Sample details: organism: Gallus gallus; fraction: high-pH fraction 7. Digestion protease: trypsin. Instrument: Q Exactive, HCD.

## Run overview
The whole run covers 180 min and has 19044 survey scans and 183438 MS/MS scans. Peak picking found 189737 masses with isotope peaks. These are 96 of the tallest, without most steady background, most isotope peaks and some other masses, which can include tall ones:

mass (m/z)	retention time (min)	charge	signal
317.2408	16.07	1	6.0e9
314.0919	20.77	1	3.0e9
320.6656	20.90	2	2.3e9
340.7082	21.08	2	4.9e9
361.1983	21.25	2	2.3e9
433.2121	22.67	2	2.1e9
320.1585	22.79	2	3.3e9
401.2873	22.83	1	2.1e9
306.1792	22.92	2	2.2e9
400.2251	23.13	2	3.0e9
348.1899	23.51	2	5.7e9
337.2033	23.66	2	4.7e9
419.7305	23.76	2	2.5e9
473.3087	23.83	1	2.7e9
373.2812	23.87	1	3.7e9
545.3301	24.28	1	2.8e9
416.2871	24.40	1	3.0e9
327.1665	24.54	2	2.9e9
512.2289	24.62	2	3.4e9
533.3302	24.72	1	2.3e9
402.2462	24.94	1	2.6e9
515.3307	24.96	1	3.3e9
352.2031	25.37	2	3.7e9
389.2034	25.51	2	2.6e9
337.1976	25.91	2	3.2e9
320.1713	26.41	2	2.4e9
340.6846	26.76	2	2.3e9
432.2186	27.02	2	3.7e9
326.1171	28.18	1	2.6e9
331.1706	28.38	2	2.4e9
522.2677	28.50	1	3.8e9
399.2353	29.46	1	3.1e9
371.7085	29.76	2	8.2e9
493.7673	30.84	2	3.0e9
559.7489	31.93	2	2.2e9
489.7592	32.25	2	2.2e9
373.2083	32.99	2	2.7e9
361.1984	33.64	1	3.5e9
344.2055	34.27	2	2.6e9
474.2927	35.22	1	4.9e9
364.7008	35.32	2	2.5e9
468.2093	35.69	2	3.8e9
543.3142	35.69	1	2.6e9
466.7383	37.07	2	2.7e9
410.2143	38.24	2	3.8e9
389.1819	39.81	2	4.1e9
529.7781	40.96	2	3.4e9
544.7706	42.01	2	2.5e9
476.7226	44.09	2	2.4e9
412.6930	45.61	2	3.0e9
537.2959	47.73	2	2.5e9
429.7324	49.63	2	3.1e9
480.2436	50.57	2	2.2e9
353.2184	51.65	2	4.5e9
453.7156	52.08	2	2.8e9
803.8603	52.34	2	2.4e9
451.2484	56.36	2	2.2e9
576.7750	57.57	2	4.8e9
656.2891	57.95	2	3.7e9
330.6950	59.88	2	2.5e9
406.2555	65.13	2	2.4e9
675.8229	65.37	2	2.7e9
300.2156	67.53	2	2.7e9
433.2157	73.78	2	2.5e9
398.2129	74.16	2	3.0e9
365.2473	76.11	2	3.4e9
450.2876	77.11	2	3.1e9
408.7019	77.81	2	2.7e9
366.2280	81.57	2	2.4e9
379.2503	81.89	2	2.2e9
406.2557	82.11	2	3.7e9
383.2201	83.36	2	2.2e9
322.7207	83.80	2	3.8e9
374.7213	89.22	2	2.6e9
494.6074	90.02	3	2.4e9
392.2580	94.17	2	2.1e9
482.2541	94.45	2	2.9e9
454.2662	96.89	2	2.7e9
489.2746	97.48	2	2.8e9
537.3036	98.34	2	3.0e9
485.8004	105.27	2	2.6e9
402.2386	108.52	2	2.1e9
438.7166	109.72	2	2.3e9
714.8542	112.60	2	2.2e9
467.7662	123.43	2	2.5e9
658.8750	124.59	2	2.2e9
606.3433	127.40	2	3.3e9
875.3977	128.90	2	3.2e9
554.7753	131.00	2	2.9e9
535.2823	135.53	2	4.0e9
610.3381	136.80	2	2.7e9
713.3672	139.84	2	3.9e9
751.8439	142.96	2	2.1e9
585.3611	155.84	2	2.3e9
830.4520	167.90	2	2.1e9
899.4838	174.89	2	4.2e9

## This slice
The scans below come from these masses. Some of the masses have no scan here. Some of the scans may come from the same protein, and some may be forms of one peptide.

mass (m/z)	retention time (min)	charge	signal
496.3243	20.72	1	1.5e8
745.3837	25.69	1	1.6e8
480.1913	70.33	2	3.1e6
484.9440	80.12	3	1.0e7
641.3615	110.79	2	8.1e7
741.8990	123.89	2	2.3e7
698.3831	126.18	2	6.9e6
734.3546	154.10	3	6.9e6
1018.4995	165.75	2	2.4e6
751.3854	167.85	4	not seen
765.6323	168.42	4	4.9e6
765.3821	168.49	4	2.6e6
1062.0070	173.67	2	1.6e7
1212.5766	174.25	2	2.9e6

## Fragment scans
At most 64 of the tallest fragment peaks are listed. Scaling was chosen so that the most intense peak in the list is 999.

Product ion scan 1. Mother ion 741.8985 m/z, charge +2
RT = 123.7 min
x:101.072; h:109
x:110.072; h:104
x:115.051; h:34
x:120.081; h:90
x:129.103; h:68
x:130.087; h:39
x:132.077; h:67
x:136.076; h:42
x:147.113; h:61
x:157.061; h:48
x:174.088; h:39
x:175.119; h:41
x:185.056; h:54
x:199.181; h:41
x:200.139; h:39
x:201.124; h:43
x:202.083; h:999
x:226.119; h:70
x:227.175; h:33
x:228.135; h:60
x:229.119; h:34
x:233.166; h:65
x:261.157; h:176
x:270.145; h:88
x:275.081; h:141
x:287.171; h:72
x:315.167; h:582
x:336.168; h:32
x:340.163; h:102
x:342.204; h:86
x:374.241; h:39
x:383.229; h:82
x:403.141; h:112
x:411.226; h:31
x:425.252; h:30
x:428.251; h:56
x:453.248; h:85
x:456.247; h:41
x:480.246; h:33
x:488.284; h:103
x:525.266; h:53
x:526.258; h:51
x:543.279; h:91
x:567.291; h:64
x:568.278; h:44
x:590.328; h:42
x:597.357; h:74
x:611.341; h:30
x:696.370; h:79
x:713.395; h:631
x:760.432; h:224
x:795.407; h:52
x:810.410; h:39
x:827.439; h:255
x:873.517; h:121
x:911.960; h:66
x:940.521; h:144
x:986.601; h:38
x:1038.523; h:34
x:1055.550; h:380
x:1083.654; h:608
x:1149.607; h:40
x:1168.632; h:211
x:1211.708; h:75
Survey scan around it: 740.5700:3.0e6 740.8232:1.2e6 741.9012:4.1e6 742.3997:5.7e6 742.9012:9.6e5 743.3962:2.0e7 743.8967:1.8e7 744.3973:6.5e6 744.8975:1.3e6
First choice: SNLLDLNPQNINK (prob. 99%)
Identified fragments: 101.07 Q immonium; 129.10 y1-H2O+; 130.09 y1-NH3+; 147.11 y1+; 174.09 a2+; 185.06 b2-NH3+; 199.18 internal LL-CO; 200.14 internal NL-CO; 201.12 internal LD-CO; 202.08 b2+; 226.12 internal PQ; 227.18 internal LL; 228.14 internal NL; 229.12 internal LD; 261.16 y2+; 287.17 a3+; 315.17 b3+; 340.16 internal NPQ; 342.20 internal LLD; 374.24 y3+; 411.23 b4-NH3+; 428.25 b4+; 453.25 internal LNPQ; 456.25 internal NLLD; 488.28 y4+; 525.27 b5-H2O+; 543.28 b5+; 567.29 internal PQNIN; 696.37 y6-NH3+; 713.40 y6+; 810.41 y7-NH3+; 827.44 y7+; 940.52 y8+; 1038.52 y9-NH3+; 1055.55 y9+; 1168.63 y10+

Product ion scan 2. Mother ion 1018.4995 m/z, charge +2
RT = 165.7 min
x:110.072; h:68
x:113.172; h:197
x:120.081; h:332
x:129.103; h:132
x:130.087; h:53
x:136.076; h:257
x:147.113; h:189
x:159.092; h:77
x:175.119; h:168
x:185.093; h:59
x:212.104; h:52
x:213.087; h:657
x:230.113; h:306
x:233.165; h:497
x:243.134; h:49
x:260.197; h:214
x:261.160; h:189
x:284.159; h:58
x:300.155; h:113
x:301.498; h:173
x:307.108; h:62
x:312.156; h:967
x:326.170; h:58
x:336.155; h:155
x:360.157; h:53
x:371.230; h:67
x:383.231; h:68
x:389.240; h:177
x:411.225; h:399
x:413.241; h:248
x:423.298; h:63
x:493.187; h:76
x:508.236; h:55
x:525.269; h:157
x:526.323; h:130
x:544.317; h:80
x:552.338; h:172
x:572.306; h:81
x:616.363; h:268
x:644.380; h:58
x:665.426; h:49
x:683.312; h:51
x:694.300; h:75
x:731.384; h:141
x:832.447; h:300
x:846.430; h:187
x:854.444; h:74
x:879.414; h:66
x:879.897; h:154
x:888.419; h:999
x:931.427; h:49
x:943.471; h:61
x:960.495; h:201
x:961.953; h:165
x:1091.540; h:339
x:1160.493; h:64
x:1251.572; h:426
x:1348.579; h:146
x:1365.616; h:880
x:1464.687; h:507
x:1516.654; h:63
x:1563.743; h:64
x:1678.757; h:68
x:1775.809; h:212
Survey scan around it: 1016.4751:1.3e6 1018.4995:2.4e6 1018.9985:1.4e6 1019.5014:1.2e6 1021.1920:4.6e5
First choice: LFPDVVNC[Carbamidomethyl]MQTDNLELK (prob. 99%)
Identified fragments: 120.08 F immonium; 129.10 y1-H2O+; 130.09 y1-NH3+; 147.11 y1+; 185.09 internal PD-CO; 212.10 internal QT-H2O; 213.09 internal PD; 230.11 internal QT; 233.17 a2+; 243.13 internal LE; 260.20 y2+; 261.16 b2+; 312.16 internal PDV; 360.16 internal FPD; 371.23 y3-H2O+; 389.24 y3+; 411.23 internal PDVV; 525.27 internal PDVVN; 544.32 a5+; 572.31 b5+; 616.36 y5+; 683.31 y11++; 731.38 y6+; 832.45 y7+; 879.41 y15-H2O++; 879.90 y15-NH3++; 888.42 y15++; 943.47 y8-NH3+; 960.50 y8+; 961.95 y16++; 1091.54 y9+; 1251.57 y10+; 1348.58 y11-NH3+; 1365.62 y11+; 1464.69 y12+; 1516.65 b13-H2O+; 1563.74 y13+; 1678.76 y14+; 1775.81 y15+

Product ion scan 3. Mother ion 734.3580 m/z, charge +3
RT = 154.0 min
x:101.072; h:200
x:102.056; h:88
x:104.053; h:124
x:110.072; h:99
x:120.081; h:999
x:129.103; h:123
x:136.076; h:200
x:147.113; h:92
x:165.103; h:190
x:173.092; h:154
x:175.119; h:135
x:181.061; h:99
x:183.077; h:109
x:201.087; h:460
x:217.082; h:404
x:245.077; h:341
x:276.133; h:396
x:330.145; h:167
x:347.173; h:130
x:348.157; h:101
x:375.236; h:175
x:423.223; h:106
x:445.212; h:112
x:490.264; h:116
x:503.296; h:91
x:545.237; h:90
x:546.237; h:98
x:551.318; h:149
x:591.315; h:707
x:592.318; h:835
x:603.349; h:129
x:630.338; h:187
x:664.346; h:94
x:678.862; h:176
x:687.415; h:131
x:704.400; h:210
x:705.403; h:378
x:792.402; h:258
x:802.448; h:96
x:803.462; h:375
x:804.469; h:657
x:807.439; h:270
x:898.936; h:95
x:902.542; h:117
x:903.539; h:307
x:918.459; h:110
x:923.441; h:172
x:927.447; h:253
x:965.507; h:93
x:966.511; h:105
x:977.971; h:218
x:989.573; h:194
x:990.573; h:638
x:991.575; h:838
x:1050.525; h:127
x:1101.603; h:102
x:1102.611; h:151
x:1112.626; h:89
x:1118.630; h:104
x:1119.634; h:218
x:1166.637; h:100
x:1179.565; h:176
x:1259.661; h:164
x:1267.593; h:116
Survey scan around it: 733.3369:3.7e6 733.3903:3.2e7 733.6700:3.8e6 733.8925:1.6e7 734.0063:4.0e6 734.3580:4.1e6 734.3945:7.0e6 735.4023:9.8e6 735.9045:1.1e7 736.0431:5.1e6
First choice: LHDINAQMVEDQGFLDSLR (prob. 99%)
Identified fragments: 101.07 Q immonium; 102.06 E immonium; 104.05 M immonium; 110.07 H immonium; 120.08 F immonium; 175.12 y1+; 375.24 y3+; 490.26 y4+; 603.35 y5+; 664.35 b6+; 792.40 b7+; 807.44 y7+; 918.46 y16++; 923.44 b8+; 1050.53 y9+; 1179.57 y10+
Apparently also in the isolation window: EAFQSVVLPAFEK (2+, m/z 732.89): 147.11 y1+; 201.09 b2+; 348.16 b3+; 423.22 y3+; 591.32 y5+; 704.40 y6+; 902.54 y8+; 989.57 y9+

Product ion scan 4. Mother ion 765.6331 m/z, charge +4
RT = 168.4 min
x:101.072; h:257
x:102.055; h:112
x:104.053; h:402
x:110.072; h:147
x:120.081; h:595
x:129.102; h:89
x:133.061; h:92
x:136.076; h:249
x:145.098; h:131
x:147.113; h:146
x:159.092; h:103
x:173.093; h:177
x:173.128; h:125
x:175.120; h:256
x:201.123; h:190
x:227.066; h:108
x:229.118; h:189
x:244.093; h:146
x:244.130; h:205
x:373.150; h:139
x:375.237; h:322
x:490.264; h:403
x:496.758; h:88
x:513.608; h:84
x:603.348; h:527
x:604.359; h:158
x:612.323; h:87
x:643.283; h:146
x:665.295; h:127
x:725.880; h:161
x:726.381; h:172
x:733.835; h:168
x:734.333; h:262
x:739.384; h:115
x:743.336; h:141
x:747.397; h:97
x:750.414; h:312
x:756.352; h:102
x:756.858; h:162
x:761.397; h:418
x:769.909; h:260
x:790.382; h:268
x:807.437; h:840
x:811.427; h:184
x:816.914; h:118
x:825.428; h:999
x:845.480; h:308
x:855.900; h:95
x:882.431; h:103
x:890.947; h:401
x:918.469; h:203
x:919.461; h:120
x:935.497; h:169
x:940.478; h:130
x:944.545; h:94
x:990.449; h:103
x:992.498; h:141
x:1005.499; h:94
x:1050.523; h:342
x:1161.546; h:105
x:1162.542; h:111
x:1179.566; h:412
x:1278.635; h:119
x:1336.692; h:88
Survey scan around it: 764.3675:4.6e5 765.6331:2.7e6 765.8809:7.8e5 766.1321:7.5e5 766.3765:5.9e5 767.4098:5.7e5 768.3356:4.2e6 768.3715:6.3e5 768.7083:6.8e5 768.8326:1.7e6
First choice: TAAVC[Carbamidomethyl]VAK[Carboxymethyl]LHDINAQMVEDQGFLDSLR (prob. 30%)
Identified fragments: 101.07 Q immonium; 102.06 E immonium; 104.05 M immonium; 110.07 H immonium; 120.08 F immonium; 145.10 a2+; 173.09 b2+; 173.13 internal SL-CO; 175.12 y1+; 201.12 internal SL; 229.12 internal DI; 244.09 internal DQ; 244.13 b3+; 375.24 y3+; 490.26 y4+; 603.35 y5+; 750.41 y6+; 807.44 y7+; 816.91 b15-H2O++; 882.43 b16-H2O++; 935.50 y8+; 1005.50 b18++; 1050.52 y9+; 1161.55 y10-H2O+; 1162.54 y10-NH3+; 1179.57 y10+; 1278.64 y11+

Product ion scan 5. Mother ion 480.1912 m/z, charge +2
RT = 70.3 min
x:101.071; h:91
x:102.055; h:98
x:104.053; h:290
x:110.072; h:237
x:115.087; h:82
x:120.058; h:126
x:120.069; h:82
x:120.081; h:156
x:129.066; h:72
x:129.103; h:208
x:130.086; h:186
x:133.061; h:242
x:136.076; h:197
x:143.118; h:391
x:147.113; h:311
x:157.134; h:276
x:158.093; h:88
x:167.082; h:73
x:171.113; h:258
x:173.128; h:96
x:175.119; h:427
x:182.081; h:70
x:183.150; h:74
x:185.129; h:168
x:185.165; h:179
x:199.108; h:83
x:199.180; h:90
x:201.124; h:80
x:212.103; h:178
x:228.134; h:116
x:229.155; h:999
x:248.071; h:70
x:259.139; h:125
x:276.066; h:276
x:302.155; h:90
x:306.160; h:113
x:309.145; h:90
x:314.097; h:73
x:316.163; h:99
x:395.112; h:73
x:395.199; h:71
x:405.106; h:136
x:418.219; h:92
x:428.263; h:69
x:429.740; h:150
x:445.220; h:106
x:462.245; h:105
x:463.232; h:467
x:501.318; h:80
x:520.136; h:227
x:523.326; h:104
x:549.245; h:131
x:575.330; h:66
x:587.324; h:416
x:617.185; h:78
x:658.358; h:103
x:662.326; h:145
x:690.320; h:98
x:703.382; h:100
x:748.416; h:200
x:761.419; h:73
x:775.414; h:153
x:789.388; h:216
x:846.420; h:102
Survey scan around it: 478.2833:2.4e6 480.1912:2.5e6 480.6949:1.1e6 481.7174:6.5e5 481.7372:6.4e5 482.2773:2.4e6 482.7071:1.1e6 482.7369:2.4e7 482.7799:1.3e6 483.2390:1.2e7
First choice: DC[Carbamidomethyl]EDPNPL (prob. 98%)
Identified fragments: 102.06 E immonium; 229.16 y2+; 248.07 a2+; 276.07 b2+; 405.11 b3+; 520.14 b4+; 617.19 b5+

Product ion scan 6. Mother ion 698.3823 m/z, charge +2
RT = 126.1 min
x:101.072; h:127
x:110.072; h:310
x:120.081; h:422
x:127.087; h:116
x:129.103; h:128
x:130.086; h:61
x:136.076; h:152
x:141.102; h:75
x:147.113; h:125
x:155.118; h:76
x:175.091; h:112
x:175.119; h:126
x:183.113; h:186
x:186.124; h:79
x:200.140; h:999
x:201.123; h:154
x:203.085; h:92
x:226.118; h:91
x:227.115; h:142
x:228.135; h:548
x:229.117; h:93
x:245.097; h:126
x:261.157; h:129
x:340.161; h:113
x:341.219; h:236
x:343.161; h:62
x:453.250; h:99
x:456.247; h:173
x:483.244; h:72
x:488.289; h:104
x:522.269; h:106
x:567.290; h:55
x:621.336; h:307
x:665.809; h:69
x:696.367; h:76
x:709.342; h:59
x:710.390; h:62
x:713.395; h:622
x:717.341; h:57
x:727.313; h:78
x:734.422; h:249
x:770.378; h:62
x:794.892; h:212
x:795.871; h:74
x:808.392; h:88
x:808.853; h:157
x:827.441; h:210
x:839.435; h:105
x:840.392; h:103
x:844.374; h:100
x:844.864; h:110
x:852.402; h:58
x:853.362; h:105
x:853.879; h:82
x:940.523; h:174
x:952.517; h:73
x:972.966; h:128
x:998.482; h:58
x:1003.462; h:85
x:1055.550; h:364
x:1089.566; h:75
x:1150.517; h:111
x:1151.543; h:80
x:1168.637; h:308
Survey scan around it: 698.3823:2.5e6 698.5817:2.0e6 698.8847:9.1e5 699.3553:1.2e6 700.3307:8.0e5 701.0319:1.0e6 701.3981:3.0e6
Relative to scan 1, the neutral mass is about 87.03 Da lighter. The peaks in common include scan 1's y1+, y2+, y4+, y6+, y7+, y8+, y9+ and y10+. Moved by the same mass: that scan's b3+ to 228.14 (b2+ here), b4+ to 341.22 (b3+ here), b5+ to 456.25 (b4+ here).
First choice: NLLDLNPQNINK (prob. 99%)
Identified fragments: 101.07 Q immonium; 129.10 y1-H2O+; 130.09 y1-NH3+; 147.11 y1+; 200.14 a2+; 201.12 internal LD-CO; 226.12 internal PQ; 228.14 b2+; 229.12 internal LD; 261.16 y2+; 340.16 internal NPQ; 341.22 b3+; 343.16 internal DLN; 453.25 internal LNPQ; 456.25 b4+; 488.29 y4+; 567.29 internal PQNIN; 696.37 y6-NH3+; 713.40 y6+; 827.44 y7+; 940.52 y8+; 1055.55 y9+; 1168.64 y10+

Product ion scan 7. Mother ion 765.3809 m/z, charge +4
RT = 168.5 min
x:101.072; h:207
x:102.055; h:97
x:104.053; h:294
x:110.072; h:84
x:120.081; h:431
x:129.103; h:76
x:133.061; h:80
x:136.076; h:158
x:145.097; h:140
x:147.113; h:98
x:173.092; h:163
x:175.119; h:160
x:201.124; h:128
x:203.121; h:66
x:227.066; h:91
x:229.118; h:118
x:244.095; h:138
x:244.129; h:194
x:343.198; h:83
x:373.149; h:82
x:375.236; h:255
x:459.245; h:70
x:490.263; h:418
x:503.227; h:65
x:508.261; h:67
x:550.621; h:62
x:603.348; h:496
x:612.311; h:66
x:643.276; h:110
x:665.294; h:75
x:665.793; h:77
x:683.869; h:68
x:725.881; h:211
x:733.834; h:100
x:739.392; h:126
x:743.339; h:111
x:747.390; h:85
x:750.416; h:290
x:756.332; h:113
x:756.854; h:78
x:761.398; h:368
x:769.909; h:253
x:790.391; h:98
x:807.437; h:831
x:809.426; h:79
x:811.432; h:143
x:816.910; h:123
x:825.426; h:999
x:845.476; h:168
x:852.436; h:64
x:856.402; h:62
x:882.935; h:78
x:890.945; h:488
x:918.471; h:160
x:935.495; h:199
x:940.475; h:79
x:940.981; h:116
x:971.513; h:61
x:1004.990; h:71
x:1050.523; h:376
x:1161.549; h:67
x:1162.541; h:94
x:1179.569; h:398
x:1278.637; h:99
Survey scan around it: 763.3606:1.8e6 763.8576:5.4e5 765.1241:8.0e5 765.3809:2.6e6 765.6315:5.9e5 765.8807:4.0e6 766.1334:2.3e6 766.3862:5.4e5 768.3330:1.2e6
First choice: TAAVC[Carbamidomethyl]VAK[Carbamidomethyl]LHDINAQMVEDQGFLDSLR (prob. 45%); or TAAVC[Carbamidomethyl]VAKLH[Carbamidomethyl]DINAQMVEDQGFLDSLR (prob. 20%)
Localization is not certain.
Identified fragments (first sequence): 101.07 Q immonium; 102.06 E immonium; 104.05 M immonium; 110.07 H immonium; 120.08 F immonium; 145.10 a2+; 173.09 b2+; 175.12 y1+; 201.12 internal SL; 229.12 internal DI; 244.10 internal DQ; 244.13 b3+; 343.20 b4+; 375.24 y3+; 459.25 y8-H2O++; 490.26 y4+; 503.23 b5+; 550.62 b15+++; 603.35 y5+; 612.31 b11++; 725.88 b13++; 750.42 y6+; 761.40 b14++; 807.44 y7+; 816.91 b15-NH3++; 825.43 b15++; 890.95 b16++; 918.47 y8-NH3+; 935.50 y8+; 940.48 b17++; 940.98 b17++ isotope; 1050.52 y9+; 1161.55 y10-H2O+; 1162.54 y10-NH3+; 1179.57 y10+; 1278.64 y11+

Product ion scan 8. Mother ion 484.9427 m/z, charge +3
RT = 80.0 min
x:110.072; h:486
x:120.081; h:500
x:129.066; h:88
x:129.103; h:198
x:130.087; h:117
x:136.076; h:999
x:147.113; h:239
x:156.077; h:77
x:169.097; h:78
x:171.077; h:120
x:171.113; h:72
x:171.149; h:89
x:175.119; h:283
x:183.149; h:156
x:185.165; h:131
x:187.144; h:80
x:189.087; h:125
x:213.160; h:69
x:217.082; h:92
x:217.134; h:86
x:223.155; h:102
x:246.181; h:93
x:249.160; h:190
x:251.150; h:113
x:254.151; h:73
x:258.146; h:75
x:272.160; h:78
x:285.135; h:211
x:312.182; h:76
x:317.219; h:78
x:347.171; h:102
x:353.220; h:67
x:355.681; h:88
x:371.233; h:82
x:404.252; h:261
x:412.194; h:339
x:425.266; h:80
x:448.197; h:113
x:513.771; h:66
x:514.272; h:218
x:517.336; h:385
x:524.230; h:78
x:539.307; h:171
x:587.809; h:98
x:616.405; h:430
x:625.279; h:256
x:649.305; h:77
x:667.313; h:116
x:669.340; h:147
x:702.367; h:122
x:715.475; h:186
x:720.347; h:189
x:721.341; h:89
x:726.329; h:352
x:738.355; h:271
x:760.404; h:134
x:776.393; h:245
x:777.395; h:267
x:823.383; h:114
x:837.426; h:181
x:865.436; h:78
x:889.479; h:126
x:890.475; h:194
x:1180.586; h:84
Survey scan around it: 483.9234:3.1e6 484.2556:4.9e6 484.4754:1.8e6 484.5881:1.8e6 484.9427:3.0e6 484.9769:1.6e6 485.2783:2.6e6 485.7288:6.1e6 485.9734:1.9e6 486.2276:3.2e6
First choice: [Carbamidomethyl]-LSHANSAVVLSAVK (prob. 55%); or LSH[Carbamidomethyl]ANSAVVLSAVK (prob. 30%)
Localization is not certain.
Identified fragments (first sequence): 110.07 H immonium; 129.10 y1-H2O+; 130.09 y1-NH3+; 147.11 y1+; 171.11 b1+; 246.18 y2+; 254.15 internal LSA-H2O; 258.15 b2+; 272.16 internal LSA; 317.22 y3+; 371.23 internal VLSA; 404.25 y4+; 517.34 y5+; 616.41 y6+; 649.31 b6-H2O+; 667.31 b6+; 715.48 y7+; 720.35 b7-H2O+; 738.36 b7+; 837.43 b8+

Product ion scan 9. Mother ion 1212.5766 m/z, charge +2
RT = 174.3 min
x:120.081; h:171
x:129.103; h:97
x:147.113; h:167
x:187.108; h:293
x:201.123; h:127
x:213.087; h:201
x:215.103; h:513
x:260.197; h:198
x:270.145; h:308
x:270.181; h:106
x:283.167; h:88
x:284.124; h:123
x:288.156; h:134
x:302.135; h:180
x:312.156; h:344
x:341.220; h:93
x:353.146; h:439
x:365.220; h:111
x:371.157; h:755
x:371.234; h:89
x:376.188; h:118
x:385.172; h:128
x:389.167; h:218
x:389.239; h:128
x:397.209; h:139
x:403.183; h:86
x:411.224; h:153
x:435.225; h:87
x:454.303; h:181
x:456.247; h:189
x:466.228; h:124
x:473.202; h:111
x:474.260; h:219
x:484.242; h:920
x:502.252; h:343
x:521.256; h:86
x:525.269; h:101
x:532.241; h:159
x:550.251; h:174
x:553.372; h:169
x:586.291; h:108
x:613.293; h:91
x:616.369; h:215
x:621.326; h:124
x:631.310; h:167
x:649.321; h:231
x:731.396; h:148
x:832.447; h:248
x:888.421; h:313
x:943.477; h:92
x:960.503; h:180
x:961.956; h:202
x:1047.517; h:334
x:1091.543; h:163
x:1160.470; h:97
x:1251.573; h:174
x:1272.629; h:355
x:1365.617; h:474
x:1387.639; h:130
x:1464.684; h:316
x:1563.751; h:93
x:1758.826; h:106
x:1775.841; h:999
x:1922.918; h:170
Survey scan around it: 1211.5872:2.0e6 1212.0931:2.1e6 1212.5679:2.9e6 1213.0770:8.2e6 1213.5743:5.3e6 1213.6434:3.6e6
Compared with scan 2, this peptide measures about 388.15 Da heavier. Shared peaks include scan 2's y9+, y10+, y11+, y12+, y13+, y15+, y15++ and y16++. Moved by the same mass: scan 2's b2+ to 649.32 (b6+ here).
First choice: DVSSLFPDVVNC[Carbamidomethyl]MQTDNLELK (prob. 99%)
Identified fragments: 120.08 F immonium; 129.10 y1-H2O+; 147.11 y1+; 187.11 a2+; 201.12 internal SL; 213.09 internal PD; 215.10 b2+; 260.20 y2+; 270.15 internal SSL-H2O; 284.12 b3-H2O+; 288.16 internal SSL; 302.14 b3+; 312.16 internal PDV; 371.16 b4-H2O+; 371.23 y3-H2O+; 389.17 b4+; 389.24 y3+; 411.22 internal PDVV; 435.23 internal SSLF; 474.26 a5+; 484.24 b5-H2O+; 502.25 b5+; 525.27 internal PDVVN; 616.37 y5+; 621.33 a6+; 631.31 b6-H2O+; 649.32 b6+; 731.40 y6+; 832.45 y7+; 888.42 y15++; 943.48 y8-NH3+; 960.50 y8+; 961.96 y16++; 1091.54 y9+; 1251.57 y10+; 1365.62 y11+; 1464.68 y12+; 1563.75 y13+; 1775.84 y15+; 1922.92 y16+

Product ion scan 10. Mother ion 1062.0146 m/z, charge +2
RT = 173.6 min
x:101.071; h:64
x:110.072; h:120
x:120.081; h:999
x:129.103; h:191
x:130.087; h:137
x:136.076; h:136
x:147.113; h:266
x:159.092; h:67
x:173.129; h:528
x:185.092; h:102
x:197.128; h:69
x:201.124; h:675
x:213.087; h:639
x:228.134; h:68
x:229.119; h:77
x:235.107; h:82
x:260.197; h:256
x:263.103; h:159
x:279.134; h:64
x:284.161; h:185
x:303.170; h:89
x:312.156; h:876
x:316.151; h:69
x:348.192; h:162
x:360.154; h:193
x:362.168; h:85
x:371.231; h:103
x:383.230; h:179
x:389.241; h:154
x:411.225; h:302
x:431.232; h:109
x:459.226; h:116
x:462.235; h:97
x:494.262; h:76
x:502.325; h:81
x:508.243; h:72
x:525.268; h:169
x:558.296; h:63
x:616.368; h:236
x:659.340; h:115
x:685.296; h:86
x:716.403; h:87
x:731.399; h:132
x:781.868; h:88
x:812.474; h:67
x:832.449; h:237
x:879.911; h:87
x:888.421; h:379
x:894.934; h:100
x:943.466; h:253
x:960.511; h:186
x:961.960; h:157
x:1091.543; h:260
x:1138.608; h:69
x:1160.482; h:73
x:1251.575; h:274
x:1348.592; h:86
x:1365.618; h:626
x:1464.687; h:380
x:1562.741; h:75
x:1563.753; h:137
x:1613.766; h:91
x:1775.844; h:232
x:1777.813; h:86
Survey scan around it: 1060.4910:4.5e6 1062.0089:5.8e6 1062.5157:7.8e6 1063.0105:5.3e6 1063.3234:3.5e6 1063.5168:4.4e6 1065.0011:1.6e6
Relative to scan 2, the neutral mass is about 87.03 Da heavier. Recurring here: scan 2's y9+, y10+, y11+, y12+, y13+, y15+, y15++ and y16++. Moved by the same mass: that scan's b2+ to 348.19 (b3+ here), b5+ to 659.34 (b6+ here).
First choice: SLFPDVVNC[Carbamidomethyl]MQTDNLELK (prob. 99%)
Identified fragments: 101.07 Q immonium; 120.08 F immonium; 129.10 y1-H2O+; 130.09 y1-NH3+; 147.11 y1+; 173.13 a2+; 185.09 internal PD-CO; 201.12 b2+; 213.09 internal PD; 228.13 internal NL; 260.20 y2+; 312.16 internal PDV; 348.19 b3+; 360.15 internal FPD; 371.23 y3-H2O+; 389.24 y3+; 411.23 internal PDVV; 459.23 internal FPDV; 502.33 y4+; 525.27 internal PDVVN; 616.37 y5+; 659.34 b6+; 685.30 internal PDVVNC[Carbamidomethyl]; 731.40 y6+; 832.45 y7+; 879.91 y15-NH3++; 888.42 y15++; 960.51 y8+; 961.96 y16++; 1091.54 y9+; 1251.58 y10+; 1348.59 y11-NH3+; 1365.62 y11+; 1464.69 y12+; 1563.75 y13+; 1775.84 y15+

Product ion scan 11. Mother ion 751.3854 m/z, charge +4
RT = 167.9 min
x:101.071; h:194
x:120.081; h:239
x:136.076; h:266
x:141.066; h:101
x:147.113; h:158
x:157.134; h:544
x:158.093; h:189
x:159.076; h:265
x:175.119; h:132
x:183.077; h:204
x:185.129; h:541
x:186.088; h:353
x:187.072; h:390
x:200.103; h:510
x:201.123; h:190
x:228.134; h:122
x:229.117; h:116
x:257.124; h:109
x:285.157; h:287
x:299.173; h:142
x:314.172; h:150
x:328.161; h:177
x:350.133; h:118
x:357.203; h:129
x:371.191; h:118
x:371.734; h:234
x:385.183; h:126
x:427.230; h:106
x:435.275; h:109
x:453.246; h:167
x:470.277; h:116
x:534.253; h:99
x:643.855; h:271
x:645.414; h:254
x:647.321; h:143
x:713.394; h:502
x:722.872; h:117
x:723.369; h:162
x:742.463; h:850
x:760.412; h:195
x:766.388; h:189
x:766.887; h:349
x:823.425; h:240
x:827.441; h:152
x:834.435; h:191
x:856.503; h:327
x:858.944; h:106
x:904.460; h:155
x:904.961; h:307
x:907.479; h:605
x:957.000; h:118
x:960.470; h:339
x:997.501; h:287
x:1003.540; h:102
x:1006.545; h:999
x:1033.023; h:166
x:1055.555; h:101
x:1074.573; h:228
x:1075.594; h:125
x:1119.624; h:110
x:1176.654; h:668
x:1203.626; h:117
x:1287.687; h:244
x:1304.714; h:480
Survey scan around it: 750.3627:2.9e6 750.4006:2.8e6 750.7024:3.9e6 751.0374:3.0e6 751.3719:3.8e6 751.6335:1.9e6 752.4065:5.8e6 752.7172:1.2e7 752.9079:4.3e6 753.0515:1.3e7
Compared with scan 1, the neutral mass is about 1519.73 Da heavier. The peaks in common include scan 1's y1+, y6+, y7+ and y9+.
First choice: NAVAALSEISESHPNSNLLDLNPQNINK (prob. 90%)
Identified fragments: 101.07 Q immonium; 147.11 y1+; 158.09 a2+; 186.09 b2+; 285.16 b3+; 357.20 y6++; 427.23 b5+; 470.28 y4-H2O+; 713.39 y6+; 722.87 y27++++; 827.44 y7+; 907.48 y16-NH3++; 1055.56 y9+

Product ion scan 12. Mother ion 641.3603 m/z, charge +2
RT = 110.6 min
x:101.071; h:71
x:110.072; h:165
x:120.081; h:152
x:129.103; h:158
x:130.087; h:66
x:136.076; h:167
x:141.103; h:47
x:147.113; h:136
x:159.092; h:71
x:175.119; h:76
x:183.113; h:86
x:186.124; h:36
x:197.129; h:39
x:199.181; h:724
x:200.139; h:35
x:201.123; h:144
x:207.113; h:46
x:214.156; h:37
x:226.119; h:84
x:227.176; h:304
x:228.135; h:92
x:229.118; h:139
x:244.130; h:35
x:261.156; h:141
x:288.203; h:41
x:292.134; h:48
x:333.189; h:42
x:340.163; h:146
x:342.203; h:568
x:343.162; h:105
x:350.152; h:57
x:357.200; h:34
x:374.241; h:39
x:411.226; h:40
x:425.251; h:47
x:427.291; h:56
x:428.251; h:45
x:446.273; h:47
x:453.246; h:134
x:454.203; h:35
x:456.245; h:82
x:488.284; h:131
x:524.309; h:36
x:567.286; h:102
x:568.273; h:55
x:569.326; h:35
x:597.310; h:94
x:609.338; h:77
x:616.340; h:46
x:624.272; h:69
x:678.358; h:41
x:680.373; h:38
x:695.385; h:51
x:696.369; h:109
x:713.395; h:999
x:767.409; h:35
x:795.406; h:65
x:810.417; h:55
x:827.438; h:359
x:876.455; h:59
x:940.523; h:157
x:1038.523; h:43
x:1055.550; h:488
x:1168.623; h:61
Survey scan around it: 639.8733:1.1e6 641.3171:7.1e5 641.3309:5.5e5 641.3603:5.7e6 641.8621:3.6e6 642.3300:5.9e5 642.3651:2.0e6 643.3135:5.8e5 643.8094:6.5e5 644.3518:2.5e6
Relative to scan 6, this peptide measures about 114.04 Da lighter. Shared peaks include that scan's y1+, y2+, y4+, y6+, y7+, y8+ and y9+. Shifted by that mass: scan 6's b3+ to 227.18 (b2+ here), b4+ to 342.20 (b3+ here).
First choice: LLDLNPQNINK (prob. 99%)
Identified fragments: 101.07 Q immonium; 129.10 y1-H2O+; 130.09 y1-NH3+; 147.11 y1+; 199.18 a2+; 200.14 internal LN-CO; 201.12 internal LD-CO; 226.12 internal PQ; 227.18 b2+; 228.14 internal LN; 229.12 internal LD; 244.13 y2-NH3+; 261.16 y2+; 340.16 internal NPQ; 342.20 b3+; 343.16 internal DLN; 357.20 y6++; 374.24 y3+; 453.25 internal LNPQ; 454.20 internal NPQN; 456.25 internal LDLN; 488.28 y4+; 567.29 internal PQNIN; 569.33 b5+; 616.34 y5+; 696.37 y6-NH3+; 713.40 y6+; 810.42 y7-NH3+; 827.44 y7+; 940.52 y8+; 1038.52 y9-NH3+; 1055.55 y9+

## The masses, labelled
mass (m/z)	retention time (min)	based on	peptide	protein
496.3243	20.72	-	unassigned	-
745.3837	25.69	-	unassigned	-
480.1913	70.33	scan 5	DC[Carbamidomethyl]EDPNPL	AP2B1 (or a close relative)
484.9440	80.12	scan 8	[Carbamidomethyl]-LSHANSAVVLSAVK (site uncertain)	AP2B1 (or a close relative)
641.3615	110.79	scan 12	LLDLNPQNINK	AP2B1
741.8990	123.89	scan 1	SNLLDLNPQNINK	AP2B1
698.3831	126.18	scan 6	NLLDLNPQNINK	AP2B1
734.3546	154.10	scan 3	LHDINAQMVEDQGFLDSLR	AP2B1
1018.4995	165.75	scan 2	LFPDVVNC[Carbamidomethyl]MQTDNLELK	AP2B1 (or a close relative)
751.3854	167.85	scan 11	NAVAALSEISESHPNSNLLDLNPQNINK	AP2B1
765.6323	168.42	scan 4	TAAVC[Carbamidomethyl]VAK[Carboxymethyl]LHDINAQMVEDQGFLDSLR (only a guess)	AP2B1, if the peptide is right
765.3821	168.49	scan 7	TAAVC[Carbamidomethyl]VAK[Carbamidomethyl]LHDINAQMVEDQGFLDSLR (only a guess)	AP2B1, if the peptide is right
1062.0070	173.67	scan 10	SLFPDVVNC[Carbamidomethyl]MQTDNLELK	AP2B1
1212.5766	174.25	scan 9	DVSSLFPDVVNC[Carbamidomethyl]MQTDNLELK	AP2B1

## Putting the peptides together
- Scans 1, 2, 3, 5, 6, 8, 9, 10, 11 and 12: 10 peptides of AP complex subunit beta (AP2B1, A0A8V1ALB1). These scans cover residues 46-66, 94-101, 148-166, 179-206 and 248-261 of its 937 residues. 3 of the peptides could also come from a close relative. Scans 4 and 7 may belong here too.